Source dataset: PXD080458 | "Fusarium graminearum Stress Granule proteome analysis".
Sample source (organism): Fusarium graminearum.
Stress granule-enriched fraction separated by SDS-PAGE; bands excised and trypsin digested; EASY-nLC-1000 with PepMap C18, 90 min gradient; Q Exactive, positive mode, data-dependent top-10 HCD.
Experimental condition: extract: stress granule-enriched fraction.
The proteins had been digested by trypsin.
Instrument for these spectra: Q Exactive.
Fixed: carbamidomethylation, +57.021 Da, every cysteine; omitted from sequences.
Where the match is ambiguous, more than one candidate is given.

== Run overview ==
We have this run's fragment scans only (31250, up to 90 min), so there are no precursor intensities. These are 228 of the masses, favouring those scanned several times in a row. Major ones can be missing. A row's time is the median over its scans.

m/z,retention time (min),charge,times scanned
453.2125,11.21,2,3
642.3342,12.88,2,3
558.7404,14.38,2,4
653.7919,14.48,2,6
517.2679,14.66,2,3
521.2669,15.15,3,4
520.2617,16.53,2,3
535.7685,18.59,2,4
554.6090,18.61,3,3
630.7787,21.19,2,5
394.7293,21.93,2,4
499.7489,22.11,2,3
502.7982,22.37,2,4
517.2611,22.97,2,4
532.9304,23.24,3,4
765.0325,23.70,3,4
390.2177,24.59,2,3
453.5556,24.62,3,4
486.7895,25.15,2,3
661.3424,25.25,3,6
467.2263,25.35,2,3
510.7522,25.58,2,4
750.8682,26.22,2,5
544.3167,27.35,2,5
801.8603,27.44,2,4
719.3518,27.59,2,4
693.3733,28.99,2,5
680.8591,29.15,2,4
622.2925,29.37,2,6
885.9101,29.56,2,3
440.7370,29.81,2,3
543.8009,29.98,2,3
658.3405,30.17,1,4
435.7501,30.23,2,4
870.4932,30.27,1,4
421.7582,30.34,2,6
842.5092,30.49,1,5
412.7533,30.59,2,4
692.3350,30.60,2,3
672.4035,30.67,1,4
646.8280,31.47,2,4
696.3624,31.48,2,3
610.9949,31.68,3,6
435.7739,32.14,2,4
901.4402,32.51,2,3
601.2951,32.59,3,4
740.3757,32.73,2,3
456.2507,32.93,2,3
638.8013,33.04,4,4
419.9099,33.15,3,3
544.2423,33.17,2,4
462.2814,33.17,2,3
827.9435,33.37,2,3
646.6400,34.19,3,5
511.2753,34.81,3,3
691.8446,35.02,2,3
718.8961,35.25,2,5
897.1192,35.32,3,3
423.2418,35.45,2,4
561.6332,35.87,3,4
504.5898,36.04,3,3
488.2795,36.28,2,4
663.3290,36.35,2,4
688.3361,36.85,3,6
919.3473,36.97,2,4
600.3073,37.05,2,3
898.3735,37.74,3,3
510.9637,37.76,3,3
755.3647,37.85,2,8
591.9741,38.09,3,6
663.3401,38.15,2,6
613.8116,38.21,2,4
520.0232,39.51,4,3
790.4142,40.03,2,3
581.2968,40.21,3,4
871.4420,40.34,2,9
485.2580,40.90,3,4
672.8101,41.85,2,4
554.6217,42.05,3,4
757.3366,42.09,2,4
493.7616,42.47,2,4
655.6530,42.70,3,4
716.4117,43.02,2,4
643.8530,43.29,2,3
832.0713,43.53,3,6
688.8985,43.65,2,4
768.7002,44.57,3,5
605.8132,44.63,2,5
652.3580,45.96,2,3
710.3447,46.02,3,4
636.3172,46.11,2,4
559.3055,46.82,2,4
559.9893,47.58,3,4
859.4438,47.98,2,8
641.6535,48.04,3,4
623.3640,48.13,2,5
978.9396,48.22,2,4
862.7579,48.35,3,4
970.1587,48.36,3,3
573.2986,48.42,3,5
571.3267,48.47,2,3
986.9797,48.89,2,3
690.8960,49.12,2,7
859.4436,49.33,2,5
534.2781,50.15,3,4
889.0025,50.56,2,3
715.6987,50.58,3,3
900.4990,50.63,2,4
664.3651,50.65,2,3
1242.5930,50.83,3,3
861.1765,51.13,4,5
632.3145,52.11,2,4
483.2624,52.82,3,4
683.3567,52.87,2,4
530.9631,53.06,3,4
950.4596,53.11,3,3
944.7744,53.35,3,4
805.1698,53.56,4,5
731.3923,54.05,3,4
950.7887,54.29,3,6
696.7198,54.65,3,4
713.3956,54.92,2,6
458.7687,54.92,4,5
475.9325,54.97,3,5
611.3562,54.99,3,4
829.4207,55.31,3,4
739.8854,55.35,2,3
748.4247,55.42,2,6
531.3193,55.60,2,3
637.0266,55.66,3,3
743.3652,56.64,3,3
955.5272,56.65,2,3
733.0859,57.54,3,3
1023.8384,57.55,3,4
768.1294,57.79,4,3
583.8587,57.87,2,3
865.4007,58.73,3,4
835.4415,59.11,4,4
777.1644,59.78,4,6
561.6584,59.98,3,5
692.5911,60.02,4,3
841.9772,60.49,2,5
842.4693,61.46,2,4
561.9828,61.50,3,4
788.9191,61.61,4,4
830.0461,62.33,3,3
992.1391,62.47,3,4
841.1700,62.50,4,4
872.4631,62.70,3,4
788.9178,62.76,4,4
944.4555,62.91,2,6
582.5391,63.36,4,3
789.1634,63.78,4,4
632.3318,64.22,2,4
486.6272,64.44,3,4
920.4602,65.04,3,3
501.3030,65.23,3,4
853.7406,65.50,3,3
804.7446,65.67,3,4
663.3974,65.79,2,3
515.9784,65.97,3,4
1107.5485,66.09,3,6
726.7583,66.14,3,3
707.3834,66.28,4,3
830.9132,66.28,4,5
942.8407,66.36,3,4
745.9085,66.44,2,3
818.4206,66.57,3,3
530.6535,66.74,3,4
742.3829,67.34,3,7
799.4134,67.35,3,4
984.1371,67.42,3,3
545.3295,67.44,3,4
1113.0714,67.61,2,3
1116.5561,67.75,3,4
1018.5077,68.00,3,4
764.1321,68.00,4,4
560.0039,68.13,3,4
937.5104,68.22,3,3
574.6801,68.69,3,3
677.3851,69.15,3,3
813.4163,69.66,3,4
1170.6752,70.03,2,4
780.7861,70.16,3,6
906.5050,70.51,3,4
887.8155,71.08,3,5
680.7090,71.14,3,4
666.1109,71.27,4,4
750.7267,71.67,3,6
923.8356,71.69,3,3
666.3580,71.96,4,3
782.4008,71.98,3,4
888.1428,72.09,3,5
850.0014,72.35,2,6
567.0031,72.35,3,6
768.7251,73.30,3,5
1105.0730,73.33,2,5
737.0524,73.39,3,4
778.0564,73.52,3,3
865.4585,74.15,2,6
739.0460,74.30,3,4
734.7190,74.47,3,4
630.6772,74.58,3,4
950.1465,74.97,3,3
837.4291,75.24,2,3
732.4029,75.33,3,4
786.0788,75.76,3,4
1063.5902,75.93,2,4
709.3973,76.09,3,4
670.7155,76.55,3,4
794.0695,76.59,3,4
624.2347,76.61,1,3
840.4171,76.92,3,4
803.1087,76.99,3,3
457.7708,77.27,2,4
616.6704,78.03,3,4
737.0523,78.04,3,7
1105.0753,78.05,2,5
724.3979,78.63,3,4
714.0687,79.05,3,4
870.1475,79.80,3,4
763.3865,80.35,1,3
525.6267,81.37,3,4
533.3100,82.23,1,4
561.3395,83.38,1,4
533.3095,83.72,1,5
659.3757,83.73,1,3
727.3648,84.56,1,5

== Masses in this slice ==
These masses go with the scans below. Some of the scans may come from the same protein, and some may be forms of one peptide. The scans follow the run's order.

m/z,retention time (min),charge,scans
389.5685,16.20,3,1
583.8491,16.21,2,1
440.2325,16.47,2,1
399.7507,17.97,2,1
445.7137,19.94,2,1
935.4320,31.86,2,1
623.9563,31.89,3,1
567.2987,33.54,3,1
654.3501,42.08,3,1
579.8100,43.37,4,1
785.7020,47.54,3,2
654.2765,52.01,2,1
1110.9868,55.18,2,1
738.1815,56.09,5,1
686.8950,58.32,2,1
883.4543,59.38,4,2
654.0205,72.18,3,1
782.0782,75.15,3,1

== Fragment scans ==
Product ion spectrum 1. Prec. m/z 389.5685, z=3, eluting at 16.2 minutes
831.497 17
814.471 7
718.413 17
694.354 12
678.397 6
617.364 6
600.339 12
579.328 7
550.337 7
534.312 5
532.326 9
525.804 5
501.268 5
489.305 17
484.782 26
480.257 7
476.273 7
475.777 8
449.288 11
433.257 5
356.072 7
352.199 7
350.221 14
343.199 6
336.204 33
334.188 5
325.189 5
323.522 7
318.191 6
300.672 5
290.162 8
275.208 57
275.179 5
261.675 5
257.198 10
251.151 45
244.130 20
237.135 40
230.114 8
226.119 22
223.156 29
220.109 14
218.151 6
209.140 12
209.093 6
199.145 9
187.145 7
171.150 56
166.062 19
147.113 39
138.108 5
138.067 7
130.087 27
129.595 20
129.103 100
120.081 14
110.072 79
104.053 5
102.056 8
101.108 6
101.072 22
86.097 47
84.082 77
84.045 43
Fragment matches: 84.045 imm Q-NH3 | 84.082 imm K-NH3 | 86.097 imm L/I | 101.072 imm Q | 101.108 imm K | 110.072 imm H | 129.103 y1-H2O | 129.595 y2-NH3++ | 130.087 y1-NH3 | 138.108 y2++ | 147.113 y1 | 171.150 a2 | 199.145 b2 | 209.140 internal-VH-CO | 223.156 internal-HL-CO | 230.114 internal-TQ | 237.135 internal-VH | 244.130 internal-DK | 251.151 internal-HL | 257.198 y2-H2O | 275.208 y2 | 300.672 y5-NH3++ | 318.191 b3-H2O | 323.522 y8+++ | 325.189 internal-LTQ-H2O | 334.188 internal-HLT-H2O | 336.204 b3 | 343.199 internal-LTQ | 350.221 internal-VHL | 352.199 internal-HLT | 449.288 b4 | 475.777 y8-H2O++ | 476.273 y8-NH3++ | 480.257 internal-HLTQ | 484.782 y8++ | 489.305 y4 | 525.804 y9-NH3++ | 532.326 b5-H2O | 534.312 y9++ | 550.337 b5 | 600.339 y5-NH3 | 617.364 y5 | 678.397 b6 | 718.413 y6 | 814.471 y7-NH3 | 831.497 y7
Assignment: VVHLTQVDKK, probability 99%
From: Ribosome assembly factor mrt4 (FUG_LOCUS103907, A0A2H3FLU9, Gibberella zeae)

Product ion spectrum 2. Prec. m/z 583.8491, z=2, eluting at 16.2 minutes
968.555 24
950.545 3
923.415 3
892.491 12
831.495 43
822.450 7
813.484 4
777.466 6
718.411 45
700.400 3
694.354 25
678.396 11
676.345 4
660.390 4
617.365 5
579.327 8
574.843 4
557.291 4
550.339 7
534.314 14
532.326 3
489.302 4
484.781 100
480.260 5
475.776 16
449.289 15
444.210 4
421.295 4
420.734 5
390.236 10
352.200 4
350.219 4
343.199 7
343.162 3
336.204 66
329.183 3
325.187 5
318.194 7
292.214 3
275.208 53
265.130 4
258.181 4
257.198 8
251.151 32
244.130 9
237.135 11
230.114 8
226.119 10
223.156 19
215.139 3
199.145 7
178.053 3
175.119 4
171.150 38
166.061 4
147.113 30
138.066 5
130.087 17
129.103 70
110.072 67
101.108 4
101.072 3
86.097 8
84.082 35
Same neutral mass as scan 1, in a different charge state and at about the same time. Recurring here: scan 1's y1, y2, y4, y5, y6, y7, y8++ and y9++.
Fragment matches: 84.082 imm K-NH3 | 86.097 imm L/I | 101.072 imm Q | 101.108 imm K | 110.072 imm H | 129.103 y1-H2O | 130.087 y1-NH3 | 147.113 y1 | 171.150 a2 | 199.145 b2 | 215.139 internal-LT | 223.156 internal-HL-CO | 230.114 internal-TQ | 237.135 internal-VH | 244.130 internal-DK | 251.151 internal-HL | 257.198 y2-H2O | 258.181 y2-NH3 | 275.208 y2 | 318.194 b3-H2O | 325.187 internal-LTQ-H2O | 329.183 internal-TQV | 336.204 b3 | 343.162 internal-QVD | 343.199 internal-LTQ | 350.219 internal-VHL | 352.200 internal-HLT | 390.236 y3 | 421.295 a4 | 444.210 internal-TQVD | 449.289 b4 | 475.776 y8-H2O++ | 480.260 internal-HLTQ | 484.781 y8++ | 489.302 y4 | 532.326 b5-H2O | 534.314 y9++ | 550.339 b5 | 574.843 parent-H2O++ | 617.365 y5 | 660.390 b6-H2O | 678.396 b6 | 700.400 y6-H2O | 718.411 y6 | 777.466 b7 | 813.484 y7-H2O | 831.495 y7 | 892.491 b8 | 950.545 y8-H2O | 968.555 y8
Assignment: VVHLTQVDKK, probability 99%
From: Ribosome assembly factor mrt4 (FUG_LOCUS103907, A0A2H3FLU9, Gibberella zeae)

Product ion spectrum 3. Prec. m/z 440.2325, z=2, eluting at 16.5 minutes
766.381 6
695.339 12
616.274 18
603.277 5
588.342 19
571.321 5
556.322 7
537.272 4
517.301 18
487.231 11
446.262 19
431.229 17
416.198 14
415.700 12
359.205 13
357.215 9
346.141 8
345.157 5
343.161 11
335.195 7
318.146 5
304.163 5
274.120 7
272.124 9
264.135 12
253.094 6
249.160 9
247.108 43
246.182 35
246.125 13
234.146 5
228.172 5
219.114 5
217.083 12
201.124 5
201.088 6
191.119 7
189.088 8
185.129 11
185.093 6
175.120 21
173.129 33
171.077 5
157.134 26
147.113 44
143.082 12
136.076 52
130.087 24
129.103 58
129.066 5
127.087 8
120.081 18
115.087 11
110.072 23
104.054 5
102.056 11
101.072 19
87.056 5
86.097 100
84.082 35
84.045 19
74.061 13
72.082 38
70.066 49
Fragment matches: 72.082 imm V | 84.045 imm E-H2O | 84.082 imm K-NH3 | 101.072 a1 | 102.056 imm E | 129.103 y1-H2O | 130.087 y1-NH3 | 136.076 imm Y | 147.113 y1 | 228.172 y2-H2O | 246.182 y2 | 264.135 a2 | 272.124 internal-AAE | 274.120 b2-H2O | 343.161 internal-AAAE | 345.157 b3-H2O | 346.141 b3-NH3 | 357.215 y3-H2O | 416.198 b4-H2O | 431.229 parent-H2O++ | 446.262 y4 | 487.231 b5-H2O | 517.301 y5 | 588.342 y6 | 616.274 b6-H2O
Assignment: QYAAAEVK, probability 90%

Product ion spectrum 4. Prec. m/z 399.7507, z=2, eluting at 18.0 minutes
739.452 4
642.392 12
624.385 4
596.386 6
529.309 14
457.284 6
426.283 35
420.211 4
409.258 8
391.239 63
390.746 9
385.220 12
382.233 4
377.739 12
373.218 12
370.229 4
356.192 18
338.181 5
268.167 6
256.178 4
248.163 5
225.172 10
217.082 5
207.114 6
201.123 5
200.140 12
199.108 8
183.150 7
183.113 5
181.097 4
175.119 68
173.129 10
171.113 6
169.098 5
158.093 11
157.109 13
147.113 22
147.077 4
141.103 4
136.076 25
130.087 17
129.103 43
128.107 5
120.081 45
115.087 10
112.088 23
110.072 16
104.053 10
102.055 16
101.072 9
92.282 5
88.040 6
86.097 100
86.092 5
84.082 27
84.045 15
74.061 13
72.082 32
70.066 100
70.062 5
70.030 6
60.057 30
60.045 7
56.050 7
Fragment matches: 70.066 imm P | 72.082 imm V | 74.061 imm T | 86.097 imm L/I | 112.088 imm R-NH3 | 157.109 y1-H2O | 158.093 y1-NH3 | 171.113 internal-LG | 175.119 y1 | 181.097 internal-PT-H2O | 199.108 internal-PT | 356.192 y3-NH3 | 373.218 y3 | 390.746 parent-H2O++ | 391.239 parent-NH3++ | 409.258 b4-NH3 | 426.283 b4 | 529.309 y5 | 596.386 a6 | 624.385 b6 | 642.392 y6
Assignment: RLGVPTR, probability 95%
From: Ribosome assembly factor mrt4 (FUG_LOCUS103907, A0A2H3FLU9, Gibberella zeae)

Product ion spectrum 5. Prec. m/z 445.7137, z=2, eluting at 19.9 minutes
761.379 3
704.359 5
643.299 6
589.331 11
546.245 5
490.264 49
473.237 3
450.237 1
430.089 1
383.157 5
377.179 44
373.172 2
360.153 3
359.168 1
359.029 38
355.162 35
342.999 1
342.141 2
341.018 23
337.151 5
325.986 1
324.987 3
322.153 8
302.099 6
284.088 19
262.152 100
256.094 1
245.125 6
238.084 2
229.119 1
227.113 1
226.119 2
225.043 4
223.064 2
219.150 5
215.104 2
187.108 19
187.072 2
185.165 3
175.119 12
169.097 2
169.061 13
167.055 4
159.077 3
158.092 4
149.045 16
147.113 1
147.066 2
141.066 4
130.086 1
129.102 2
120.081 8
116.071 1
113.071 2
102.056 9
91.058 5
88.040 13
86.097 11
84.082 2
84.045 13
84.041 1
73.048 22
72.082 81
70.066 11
Fragment matches: 72.082 imm V | 84.045 imm E-H2O | 86.097 imm L/I | 88.040 imm D | 102.056 a1 | 158.092 y1-NH3 | 159.077 a2 | 169.061 b2-H2O | 175.119 y1 | 187.072 b2 | 187.108 internal-DV-CO | 215.104 internal-DV | 229.119 internal-LD | 245.125 y2-NH3 | 262.152 y2 | 284.088 b3-H2O | 302.099 b3 | 359.168 y3-H2O | 360.153 y3-NH3 | 377.179 y3 | 383.157 b4-H2O | 473.237 y4-NH3 | 490.264 y4 | 589.331 y5 | 704.359 y6 | 761.379 y7
Assignment: EGDVLDSR, probability 99%
From: Ribosome assembly factor mrt4 (FUG_LOCUS103907, A0A2H3FLU9, Gibberella zeae)

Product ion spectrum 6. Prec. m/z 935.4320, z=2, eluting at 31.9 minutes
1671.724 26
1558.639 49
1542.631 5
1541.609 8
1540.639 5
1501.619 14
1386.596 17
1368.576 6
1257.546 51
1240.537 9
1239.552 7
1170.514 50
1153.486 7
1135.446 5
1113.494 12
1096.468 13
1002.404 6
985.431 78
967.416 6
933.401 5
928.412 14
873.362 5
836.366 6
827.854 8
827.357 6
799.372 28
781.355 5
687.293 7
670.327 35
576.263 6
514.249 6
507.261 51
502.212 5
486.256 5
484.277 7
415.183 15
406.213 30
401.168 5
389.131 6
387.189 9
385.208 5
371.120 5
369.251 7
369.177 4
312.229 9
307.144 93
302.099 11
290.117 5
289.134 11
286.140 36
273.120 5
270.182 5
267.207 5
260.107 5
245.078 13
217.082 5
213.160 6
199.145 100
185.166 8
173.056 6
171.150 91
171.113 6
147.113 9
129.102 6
Fragment matches: 129.102 y1-H2O | 147.113 y1 | 171.113 internal-LG | 171.150 a2 | 173.056 internal-GD | 185.166 internal-VL-CO | 199.145 b2 | 213.160 internal-VL | 217.082 internal-ES | 245.078 internal-DE | 260.107 internal-VC | 270.182 internal-VLG | 273.120 internal-SGQ | 286.140 internal-LGD | 289.134 y2-H2O | 290.117 y2-NH3 | 302.099 internal-GDE | 307.144 y2 | 312.229 b3 | 369.251 b4 | 385.208 internal-VLGD | 389.131 internal-GDES | 406.213 y3 | 415.183 internal-LGDE | 484.277 b5 | 507.261 y4 | 670.327 y5 | 781.355 y6-H2O | 799.372 y6 | 827.357 y15-H2O++ | 827.854 y15-NH3++ | 836.366 y15++ | 928.412 y7 | 967.416 y8-H2O | 985.431 y8 | 1096.468 y9-NH3 | 1113.494 y9 | 1153.486 y10-NH3 | 1170.514 y10 | 1257.546 y11 | 1368.576 y12-H2O | 1386.596 y12 | 1501.619 y13 | 1540.639 y14-H2O | 1541.609 y14-NH3 | 1558.639 y14 | 1671.724 y15
Assignment: VVLGDESGQGEEYTVCK, probability 99%
From: Ribosome assembly factor mrt4 (FUG_LOCUS103907, A0A2H3FLU9, Gibberella zeae)

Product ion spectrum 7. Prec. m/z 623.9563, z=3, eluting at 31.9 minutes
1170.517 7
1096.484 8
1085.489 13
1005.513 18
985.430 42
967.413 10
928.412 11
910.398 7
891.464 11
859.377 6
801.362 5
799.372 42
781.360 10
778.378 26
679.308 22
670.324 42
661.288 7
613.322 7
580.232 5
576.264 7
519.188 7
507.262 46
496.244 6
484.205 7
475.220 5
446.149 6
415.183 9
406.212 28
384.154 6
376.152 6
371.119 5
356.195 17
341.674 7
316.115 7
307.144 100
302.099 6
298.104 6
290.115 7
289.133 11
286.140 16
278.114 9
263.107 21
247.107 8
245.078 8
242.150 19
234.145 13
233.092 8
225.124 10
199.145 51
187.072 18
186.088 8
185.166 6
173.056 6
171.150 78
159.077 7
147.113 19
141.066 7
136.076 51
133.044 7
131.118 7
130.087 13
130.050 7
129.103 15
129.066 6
Same neutral mass as scan 6, at another charge and at about the same time. The peaks in common include scan 6's y2, y3, y4, y5, y6, y7, y8 and y10.
Fragment matches: 129.103 y1-H2O | 130.087 y1-NH3 | 133.044 imm C(cam) | 136.076 imm Y | 147.113 y1 | 159.077 internal-GE-CO | 171.150 a2 | 173.056 internal-GD | 186.088 internal-GQ | 187.072 internal-GE | 199.145 b2 | 245.078 internal-DE | 286.140 internal-LGD | 289.133 y2-H2O | 290.115 y2-NH3 | 298.104 internal-GEE-H2O | 302.099 internal-GDE | 307.144 y2 | 316.115 internal-GEE | 406.212 y3 | 415.183 internal-LGDE | 507.262 y4 | 613.322 b6 | 670.324 y5 | 781.360 y6-H2O | 799.372 y6 | 910.398 y7-H2O | 928.412 y7 | 967.413 y8-H2O | 985.430 y8 | 1170.517 y10
Assignment: VVLGDESGQGEEYTVCK, probability 99%
From: Ribosome assembly factor mrt4 (FUG_LOCUS103907, A0A2H3FLU9, Gibberella zeae)
Probably co-isolated: IQNIVGSCDIK [z=2] - 242.150 b2 | 356.195 b3 | 679.308 y6 | 778.378 y7 | 891.464 y8 | 1005.513 y9

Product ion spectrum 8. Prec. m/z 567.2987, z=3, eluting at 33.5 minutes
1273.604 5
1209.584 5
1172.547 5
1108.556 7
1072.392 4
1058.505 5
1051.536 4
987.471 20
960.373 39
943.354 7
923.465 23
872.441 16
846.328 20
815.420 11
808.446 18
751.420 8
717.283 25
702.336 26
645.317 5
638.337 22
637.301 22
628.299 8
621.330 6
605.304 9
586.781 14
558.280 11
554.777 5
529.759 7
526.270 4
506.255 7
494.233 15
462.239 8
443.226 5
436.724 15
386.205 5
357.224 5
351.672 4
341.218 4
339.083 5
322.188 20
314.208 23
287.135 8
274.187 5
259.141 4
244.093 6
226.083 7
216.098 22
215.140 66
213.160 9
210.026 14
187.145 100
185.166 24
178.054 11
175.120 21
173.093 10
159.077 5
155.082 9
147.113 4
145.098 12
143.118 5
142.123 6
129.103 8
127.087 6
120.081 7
Fragment matches: none made
Assignment: unassigned

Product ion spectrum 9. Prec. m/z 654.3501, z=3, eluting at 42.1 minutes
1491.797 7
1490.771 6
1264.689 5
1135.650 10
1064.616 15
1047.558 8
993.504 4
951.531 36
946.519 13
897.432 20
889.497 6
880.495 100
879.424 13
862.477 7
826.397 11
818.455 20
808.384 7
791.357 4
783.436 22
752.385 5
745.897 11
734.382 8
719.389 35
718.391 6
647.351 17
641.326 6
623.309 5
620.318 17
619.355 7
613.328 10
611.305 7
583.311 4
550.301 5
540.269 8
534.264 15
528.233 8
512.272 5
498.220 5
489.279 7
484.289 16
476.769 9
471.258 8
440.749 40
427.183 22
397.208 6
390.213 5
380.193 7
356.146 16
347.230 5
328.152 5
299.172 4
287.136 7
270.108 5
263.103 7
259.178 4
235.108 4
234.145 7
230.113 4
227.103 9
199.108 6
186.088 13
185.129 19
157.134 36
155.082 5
Fragment matches: 155.082 internal-PG | 157.134 a2 | 185.129 b2 | 186.088 internal-GQ | 199.108 internal-TP | 227.103 internal-PE | 230.113 internal-QT | 234.145 y2 | 287.136 internal-GQT | 299.172 internal-LGQ | 328.152 internal-TPE | 347.230 y3 | 356.146 internal-PEE | 380.193 internal-IEH | 397.208 internal-PGIE | 427.183 internal-PEEA | 440.749 y8++ | 471.258 b5 | 484.289 y4 | 540.269 internal-PEEAI | 550.301 b6-H2O | 611.305 internal-PEEAIA | 613.328 y5 | 647.351 internal-PGIEHL | 745.897 y14++ | 783.436 y7 | 808.384 b8-H2O | 826.397 b8 | 862.477 y8-H2O | 879.424 b9-H2O | 880.495 y8 | 897.432 b9 | 951.531 y9 | 993.504 b10-NH3 | 1064.616 y10 | 1135.650 y11 | 1264.689 y12 | 1490.771 y14
Assignment: ALGQTPEEAIAPGIEHLSK, probability 99%
From: Ribosome assembly factor mrt4 (FUG_LOCUS103907, A0A2H3FLU9, Gibberella zeae)
Probably co-isolated: FDTGAVVMVTGGR [z=2] - 263.103 b2 | 390.213 y4 | 489.279 y5 | 620.318 y6 | 719.389 y7 | 818.455 y8 | 889.497 y9 | 946.519 y10 | 1047.558 y11

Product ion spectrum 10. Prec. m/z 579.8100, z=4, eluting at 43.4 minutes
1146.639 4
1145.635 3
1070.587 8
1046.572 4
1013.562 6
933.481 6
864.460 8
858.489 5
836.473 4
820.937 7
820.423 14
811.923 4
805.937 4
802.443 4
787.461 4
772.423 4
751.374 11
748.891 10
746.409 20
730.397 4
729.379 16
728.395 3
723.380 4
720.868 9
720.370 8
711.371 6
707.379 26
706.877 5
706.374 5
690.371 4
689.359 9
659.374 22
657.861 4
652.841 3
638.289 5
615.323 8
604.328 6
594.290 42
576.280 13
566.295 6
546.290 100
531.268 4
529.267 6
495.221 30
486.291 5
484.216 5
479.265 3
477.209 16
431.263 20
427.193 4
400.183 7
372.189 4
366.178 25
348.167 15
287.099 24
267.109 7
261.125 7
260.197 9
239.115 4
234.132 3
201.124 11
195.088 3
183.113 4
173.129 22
Fragment matches: none made
Assignment: not identified

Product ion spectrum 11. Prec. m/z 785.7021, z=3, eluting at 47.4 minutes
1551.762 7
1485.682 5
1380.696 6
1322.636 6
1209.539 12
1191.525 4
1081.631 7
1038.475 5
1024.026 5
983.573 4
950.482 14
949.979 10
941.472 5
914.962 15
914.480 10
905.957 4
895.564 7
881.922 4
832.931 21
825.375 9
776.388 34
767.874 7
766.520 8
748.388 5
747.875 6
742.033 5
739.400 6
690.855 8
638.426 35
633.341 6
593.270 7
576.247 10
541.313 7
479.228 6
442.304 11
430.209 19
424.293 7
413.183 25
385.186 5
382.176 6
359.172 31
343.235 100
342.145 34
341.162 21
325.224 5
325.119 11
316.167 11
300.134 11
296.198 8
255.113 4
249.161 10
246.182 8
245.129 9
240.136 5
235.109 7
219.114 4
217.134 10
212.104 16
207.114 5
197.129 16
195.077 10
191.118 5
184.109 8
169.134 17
Fragment matches: none made
Assignment: no reliable match

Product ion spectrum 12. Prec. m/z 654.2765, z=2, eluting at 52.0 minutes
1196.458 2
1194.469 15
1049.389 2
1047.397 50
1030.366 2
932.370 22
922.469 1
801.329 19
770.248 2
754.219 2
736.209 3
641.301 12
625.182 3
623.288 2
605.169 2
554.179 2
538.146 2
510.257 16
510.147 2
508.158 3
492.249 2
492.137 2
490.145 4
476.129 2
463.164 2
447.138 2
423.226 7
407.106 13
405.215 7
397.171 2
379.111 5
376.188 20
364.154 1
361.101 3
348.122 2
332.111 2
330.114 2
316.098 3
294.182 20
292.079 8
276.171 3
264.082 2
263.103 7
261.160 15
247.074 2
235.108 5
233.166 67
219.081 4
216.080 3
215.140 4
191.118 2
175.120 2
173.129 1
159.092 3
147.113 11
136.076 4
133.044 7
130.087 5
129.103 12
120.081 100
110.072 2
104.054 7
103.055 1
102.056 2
Fragment matches: 102.056 imm E | 104.054 imm M | 120.081 imm F | 129.103 y1-H2O | 130.087 y1-NH3 | 133.044 imm C(cam) | 147.113 y1 | 219.081 internal-MS | 233.166 a2 | 235.108 internal-FD-CO | 247.074 internal-DM | 261.160 b2 | 263.103 internal-FD | 264.082 internal-MC-CO | 276.171 y2-H2O | 292.079 internal-MC | 294.182 y2 | 330.114 internal-MSE-H2O | 348.122 internal-MSE | 361.101 internal-CMS-H2O | 364.154 internal-SEF | 376.188 b3 | 379.111 internal-CMS | 405.215 y3-H2O | 407.106 internal-DMC | 423.226 y3 | 492.249 y4-H2O | 508.158 internal-CMSE | 510.257 y4 | 538.146 internal-DMCM | 554.179 internal-FDMC | 623.288 y5-H2O | 641.301 y5 | 801.329 y6 | 932.370 y7 | 1030.366 y8-NH3 | 1047.397 y8 | 1194.469 y9
Assignment: LFDMCMSEFK, probability 99%
From: Ribosome assembly factor mrt4 (FUG_LOCUS103907, A0A2H3FLU9, Gibberella zeae)

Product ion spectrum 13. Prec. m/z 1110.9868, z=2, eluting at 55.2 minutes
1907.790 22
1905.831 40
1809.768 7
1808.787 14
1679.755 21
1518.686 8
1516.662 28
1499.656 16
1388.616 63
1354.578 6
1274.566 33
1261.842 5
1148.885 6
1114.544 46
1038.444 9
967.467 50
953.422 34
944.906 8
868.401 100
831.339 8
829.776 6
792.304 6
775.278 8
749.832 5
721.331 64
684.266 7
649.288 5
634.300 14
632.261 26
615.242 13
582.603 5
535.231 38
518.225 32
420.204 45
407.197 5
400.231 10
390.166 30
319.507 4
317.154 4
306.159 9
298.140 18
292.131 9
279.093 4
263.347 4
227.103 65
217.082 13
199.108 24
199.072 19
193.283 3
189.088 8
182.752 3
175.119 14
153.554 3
Fragment matches: 175.119 y1 | 189.088 a2 | 199.072 b2-H2O | 199.108 internal-PE-CO | 217.082 b2 | 227.103 internal-PE | 292.131 internal-YQ | 298.140 b3-H2O | 306.159 y2 | 390.166 internal-PEY | 420.204 y3 | 518.225 internal-PEYQ | 535.231 y4 | 634.300 y5 | 721.331 y6 | 749.832 y12-H2O++ | 792.304 internal-PEYQNC | 868.401 y7 | 944.906 y15-NH3++ | 953.422 y15++ | 967.467 y8 | 1114.544 y9 | 1274.566 y10 | 1388.616 y11 | 1499.656 y12-NH3 | 1516.662 y12 | 1679.755 y13 | 1808.787 y14 | 1905.831 y15
Assignment: DTVPEYQNCFVFSVDNMR, probability 99%
From: Ribosome assembly factor mrt4 (FUG_LOCUS103907, A0A2H3FLU9, Gibberella zeae)

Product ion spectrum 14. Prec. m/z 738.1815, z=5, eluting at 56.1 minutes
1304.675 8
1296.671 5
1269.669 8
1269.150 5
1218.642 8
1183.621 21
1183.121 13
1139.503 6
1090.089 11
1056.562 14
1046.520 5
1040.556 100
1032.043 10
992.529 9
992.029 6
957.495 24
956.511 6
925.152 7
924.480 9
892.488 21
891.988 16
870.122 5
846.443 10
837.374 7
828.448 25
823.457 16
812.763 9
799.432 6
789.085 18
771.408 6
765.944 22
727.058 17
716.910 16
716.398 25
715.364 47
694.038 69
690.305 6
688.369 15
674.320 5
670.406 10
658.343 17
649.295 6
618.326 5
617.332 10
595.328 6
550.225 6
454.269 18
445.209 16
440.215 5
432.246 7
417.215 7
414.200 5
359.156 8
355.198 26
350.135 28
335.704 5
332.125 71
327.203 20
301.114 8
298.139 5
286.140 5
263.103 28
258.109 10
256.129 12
Fragment matches: 256.129 internal-PTG | 258.109 internal-AGE | 263.103 b2 | 286.140 internal-GEV | 298.139 internal-PAE | 332.125 b3-H2O | 335.704 y5++ | 350.135 b3 | 355.198 internal-PTGV | 359.156 internal-TAGE | 445.209 b4-H2O | 454.269 internal-PTGVV | 550.225 internal-PAEHD | 617.332 internal-PTGVVY | 649.295 internal-PAEHDV | 670.406 y5 | 694.038 y18+++ | 727.058 y19+++ | 765.944 y13++ | 789.085 y21+++ | 812.763 y22+++ | 823.457 y14++ | 846.443 y23+++ | 870.122 y24+++ | 891.988 y15++ | 892.488 y15++ iso1 | 924.480 y25+++ | 956.511 y16++ | 957.495 y26+++ | 992.029 y17++ | 992.529 y17++ iso1 | 1032.043 y18-NH3++ | 1040.556 y18++ | 1090.089 y19++ | 1183.121 y21++ | 1183.621 y21++ iso1 | 1218.642 y22++ | 1269.150 b25++ | 1304.675 y24++
Assignment: DFSIPTGVVYATAGEVPAEHDVPLAHTIEPELRR, probability 99%
From: Ribosome assembly factor mrt4 (FUG_LOCUS103907, A0A2H3FLU9, Gibberella zeae)

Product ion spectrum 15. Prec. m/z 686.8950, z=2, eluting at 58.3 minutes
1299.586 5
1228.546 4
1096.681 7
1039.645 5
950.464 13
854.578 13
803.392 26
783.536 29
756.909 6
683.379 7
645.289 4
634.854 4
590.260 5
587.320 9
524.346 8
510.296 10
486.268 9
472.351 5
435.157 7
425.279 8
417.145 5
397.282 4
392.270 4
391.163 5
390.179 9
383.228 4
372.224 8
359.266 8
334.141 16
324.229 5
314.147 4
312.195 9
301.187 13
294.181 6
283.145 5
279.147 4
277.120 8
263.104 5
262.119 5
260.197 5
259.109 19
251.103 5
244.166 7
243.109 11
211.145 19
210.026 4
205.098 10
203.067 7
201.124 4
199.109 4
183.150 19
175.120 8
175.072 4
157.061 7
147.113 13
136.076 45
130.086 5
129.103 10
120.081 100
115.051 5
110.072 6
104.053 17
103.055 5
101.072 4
Fragment matches: 101.072 imm Q | 120.081 imm F | 129.103 y1-H2O | 130.086 y1-NH3 | 147.113 y1 | 243.109 internal-GGQ | 259.109 b2-H2O | 260.197 y2 | 262.119 internal-FGG | 277.120 b2 | 294.181 internal-PTI-H2O | 312.195 internal-PTI | 314.147 internal-GGQA | 334.141 b3 | 359.266 y3 | 383.228 internal-APTI | 390.179 internal-FGGQ | 391.163 b4 | 392.270 y7++ | 425.279 internal-PTII | 472.351 y4 | 524.346 internal-PTIIV | 590.260 b6 | 783.536 y7 | 854.578 y8 | 1039.645 y10 | 1096.681 y11
Assignment: (+42.01)-SFGGQAPTIIVLK, probability 99%
From: T-complex protein 1 subunit eta (FUG_LOCUS356299, A0A4U9FH48, Gibberella zeae)
Probably co-isolated: SDMTPLIADYFDTTNAGPK [z=3] - 203.067 b2 | 244.166 y2 | 301.187 y3 | 372.224 y4 | 435.157 b4 | 486.268 y5 | 587.320 y6 | 645.289 b6 | 803.392 y8 | 950.464 y9 | 1228.546 y11 | 1299.586 y12

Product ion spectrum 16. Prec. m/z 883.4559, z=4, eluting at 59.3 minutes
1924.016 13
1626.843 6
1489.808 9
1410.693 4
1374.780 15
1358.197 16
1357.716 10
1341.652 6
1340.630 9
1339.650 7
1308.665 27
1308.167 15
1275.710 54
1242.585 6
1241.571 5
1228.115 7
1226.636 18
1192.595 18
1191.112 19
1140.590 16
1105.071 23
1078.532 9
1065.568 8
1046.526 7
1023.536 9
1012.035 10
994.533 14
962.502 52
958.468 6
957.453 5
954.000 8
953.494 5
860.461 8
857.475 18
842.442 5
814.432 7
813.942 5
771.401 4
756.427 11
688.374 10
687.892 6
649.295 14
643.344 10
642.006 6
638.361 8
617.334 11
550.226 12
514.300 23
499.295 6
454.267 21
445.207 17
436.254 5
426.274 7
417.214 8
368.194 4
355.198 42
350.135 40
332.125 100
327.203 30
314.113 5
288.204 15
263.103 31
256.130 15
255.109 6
Against scan 14, this peptide measures about 156.08 Da lighter. Shared peaks include scan 14's b2 and b3. Moved by the same mass, divided by the ion's charge: scan 14's y13++ to 687.892 (y12++ here), y15++ to 813.942 (y14++ here), y18++ to 962.502 (y17++ here), y18+++ to 642.006 (y17+++ here), y19++ to 1012.035 (y18++ here).
Fragment matches: 256.130 internal-PTG | 263.103 b2 | 288.204 y2 | 332.125 b3-H2O | 350.135 b3 | 355.198 internal-PTGV | 445.207 b4-H2O | 454.267 internal-PTGVV | 514.300 y4 | 550.226 internal-PAEHD | 617.334 internal-PTGVVY | 638.361 y11++ | 642.006 y17+++ | 643.344 y5 | 649.295 internal-PAEHDV | 687.892 y12++ | 756.427 y6 | 813.942 y14++ | 857.475 y7 | 953.494 y17-H2O++ | 954.000 y17-NH3++ | 962.502 y17++ | 994.533 y8 | 1012.035 y18++ | 1023.536 y29+++ | 1065.568 y9 | 1105.071 y20++ | 1140.590 y21++ | 1191.112 y22++ | 1226.636 y23++ | 1275.710 y11 | 1308.167 y24++ | 1308.665 y24++ iso1 | 1374.780 y12 | 1489.808 y13 | 1924.016 y17
Assignment: DFSIPTGVVYATAGEVPAEHDVPLAHTIEPELR, probability 90%
From: Ribosome assembly factor mrt4 (FUG_LOCUS103907, A0A2H3FLU9, Gibberella zeae)

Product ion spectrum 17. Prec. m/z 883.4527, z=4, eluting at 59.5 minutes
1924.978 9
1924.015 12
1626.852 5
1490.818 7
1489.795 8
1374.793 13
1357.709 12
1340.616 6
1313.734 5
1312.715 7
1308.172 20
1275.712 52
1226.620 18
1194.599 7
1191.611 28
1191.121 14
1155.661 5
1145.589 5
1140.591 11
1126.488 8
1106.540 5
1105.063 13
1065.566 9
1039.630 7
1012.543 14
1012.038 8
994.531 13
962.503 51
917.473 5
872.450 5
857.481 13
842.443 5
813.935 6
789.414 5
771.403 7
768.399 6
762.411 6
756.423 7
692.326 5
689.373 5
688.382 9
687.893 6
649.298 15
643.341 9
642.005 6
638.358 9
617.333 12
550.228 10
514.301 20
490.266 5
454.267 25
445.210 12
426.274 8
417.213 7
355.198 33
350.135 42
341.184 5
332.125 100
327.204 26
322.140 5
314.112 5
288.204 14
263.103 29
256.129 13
The same precursor as scan 16 and at about the same time. The peaks in common include scan 16's y17++, y17+++, y18++, y20++, y21++, y22++, y23++ and y24++.
Fragment matches: 256.129 internal-PTG | 263.103 b2 | 288.204 y2 | 322.140 a3 | 332.125 b3-H2O | 350.135 b3 | 355.198 internal-PTGV | 445.210 b4-H2O | 454.267 internal-PTGVV | 514.301 y4 | 550.228 internal-PAEHD | 617.333 internal-PTGVVY | 638.358 y11++ | 642.005 y17+++ | 643.341 y5 | 649.298 internal-PAEHDV | 687.893 y12++ | 756.423 y6 | 813.935 y14++ | 857.481 y7 | 872.450 y24+++ | 962.503 y17++ | 994.531 y8 | 1012.038 y18++ | 1012.543 y18++ iso1 | 1065.566 y9 | 1105.063 y20++ | 1140.591 y21++ | 1191.121 y22++ | 1226.620 y23++ | 1275.712 y11 | 1308.172 y24++ | 1357.709 y25++ | 1374.793 y12 | 1489.795 y13 | 1626.852 y14 | 1924.015 y17
Assignment: DFSIPTGVVYATAGEVPAEHDVPLAHTIEPELR, probability 99%
From: Ribosome assembly factor mrt4 (FUG_LOCUS103907, A0A2H3FLU9, Gibberella zeae)

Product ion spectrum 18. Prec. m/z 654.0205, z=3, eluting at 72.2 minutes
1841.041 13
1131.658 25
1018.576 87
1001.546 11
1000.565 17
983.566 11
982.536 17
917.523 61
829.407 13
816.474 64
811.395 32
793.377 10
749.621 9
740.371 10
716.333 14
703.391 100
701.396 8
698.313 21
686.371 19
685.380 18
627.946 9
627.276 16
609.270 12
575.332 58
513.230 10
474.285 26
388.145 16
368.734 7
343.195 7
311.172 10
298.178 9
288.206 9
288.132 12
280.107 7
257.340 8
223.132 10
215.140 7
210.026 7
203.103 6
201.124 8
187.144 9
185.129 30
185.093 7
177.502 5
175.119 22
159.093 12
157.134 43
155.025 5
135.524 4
Fragment matches: 157.134 a2 | 159.093 imm W | 175.119 y1 | 185.093 internal-TT-H2O | 185.129 b2 | 187.144 internal-IT-CO | 201.124 internal-LS | 203.103 internal-TT | 215.140 internal-IT | 288.206 y2 | 311.172 b4-H2O | 343.195 y5-H2O++ | 388.145 internal-SGQD | 474.285 y3 | 575.332 y4 | 685.380 y5-H2O | 686.371 y5-NH3 | 698.313 b8-H2O | 703.391 y5 | 811.395 b9-H2O | 816.474 y6 | 829.407 b9 | 917.523 y7 | 1000.565 y8-H2O | 1001.546 y8-NH3 | 1018.576 y8 | 1131.658 y9
Assignment: ALSGQDGSIITTLQTWLR, probability 99%
From: Spt20-like SEP domain-containing protein (FUG_LOCUS289808, A0A4E9E2F3, Gibberella zeae)

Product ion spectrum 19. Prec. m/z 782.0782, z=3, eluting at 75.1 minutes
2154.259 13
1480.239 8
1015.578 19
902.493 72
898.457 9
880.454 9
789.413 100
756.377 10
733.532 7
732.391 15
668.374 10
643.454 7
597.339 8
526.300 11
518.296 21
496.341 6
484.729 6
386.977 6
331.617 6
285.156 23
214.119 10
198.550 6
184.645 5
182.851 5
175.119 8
Fragment matches: 175.119 y1 | 214.119 b2 | 285.156 b3 | 518.296 y4 | 526.300 b5 | 597.339 b6 | 668.374 b7 | 732.391 y6 | 789.413 y7 | 880.454 b9-H2O | 898.457 b9 | 902.493 y8 | 1015.578 y9
Assignment: VNALQAATEASCLILGVDETIR, probability 99%
From: T-complex protein 1 subunit eta (FUG_LOCUS356299, A0A4U9FH48, Gibberella zeae)

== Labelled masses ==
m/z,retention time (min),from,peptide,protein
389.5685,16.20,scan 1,VVHLTQVDKK,Ribosome assembly factor mrt4 (A0A2H3FLU9)
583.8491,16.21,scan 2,VVHLTQVDKK,Ribosome assembly factor mrt4 (A0A2H3FLU9)
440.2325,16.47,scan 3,QYAAAEVK,-
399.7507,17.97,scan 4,RLGVPTR,Ribosome assembly factor mrt4 (A0A2H3FLU9)
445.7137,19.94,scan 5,EGDVLDSR,Ribosome assembly factor mrt4 (A0A2H3FLU9)
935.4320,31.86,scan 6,VVLGDESGQGEEYTVCK,Ribosome assembly factor mrt4 (A0A2H3FLU9)
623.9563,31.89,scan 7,VVLGDESGQGEEYTVCK,Ribosome assembly factor mrt4 (A0A2H3FLU9)
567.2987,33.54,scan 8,unknown,-
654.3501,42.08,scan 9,ALGQTPEEAIAPGIEHLSK,Ribosome assembly factor mrt4 (A0A2H3FLU9)
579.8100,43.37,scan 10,unknown,-
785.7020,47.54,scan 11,unknown,-
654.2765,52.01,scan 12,LFDMCMSEFK,Ribosome assembly factor mrt4 (A0A2H3FLU9)
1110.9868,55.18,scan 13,DTVPEYQNCFVFSVDNMR,Ribosome assembly factor mrt4 (A0A2H3FLU9)
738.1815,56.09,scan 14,DFSIPTGVVYATAGEVPAEHDVPLAHTIEPELRR,Ribosome assembly factor mrt4 (A0A2H3FLU9)
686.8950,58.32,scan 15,(+42.01)-SFGGQAPTIIVLK,T-complex protein 1 subunit eta (A0A4U9FH48)
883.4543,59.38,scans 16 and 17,DFSIPTGVVYATAGEVPAEHDVPLAHTIEPELR,Ribosome assembly factor mrt4 (A0A2H3FLU9)
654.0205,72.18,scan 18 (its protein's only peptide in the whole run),ALSGQDGSIITTLQTWLR,Spt20-like SEP domain-containing protein (A0A4E9E2F3) (rests on one peptide)
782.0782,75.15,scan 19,VNALQAATEASCLILGVDETIR,T-complex protein 1 subunit eta (A0A4U9FH48)

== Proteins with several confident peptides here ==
- Scans 1, 2, 4, 5, 6, 7, 9, 12, 13, 14, 16 and 17: 9 peptides of Ribosome assembly factor mrt4 (FUG_LOCUS103907, A0A2H3FLU9, Gibberella zeae). These scans cover residues 9-18, 32-49, 76-94, 134-173, 179-203 and 210-219 of its 244 residues.
- Scans 15 and 19: 2 peptides of T-complex protein 1 subunit eta (FUG_LOCUS356299, A0A4U9FH48, Gibberella zeae). These scans cover residues 2-14 and 503-524 of its 556 residues.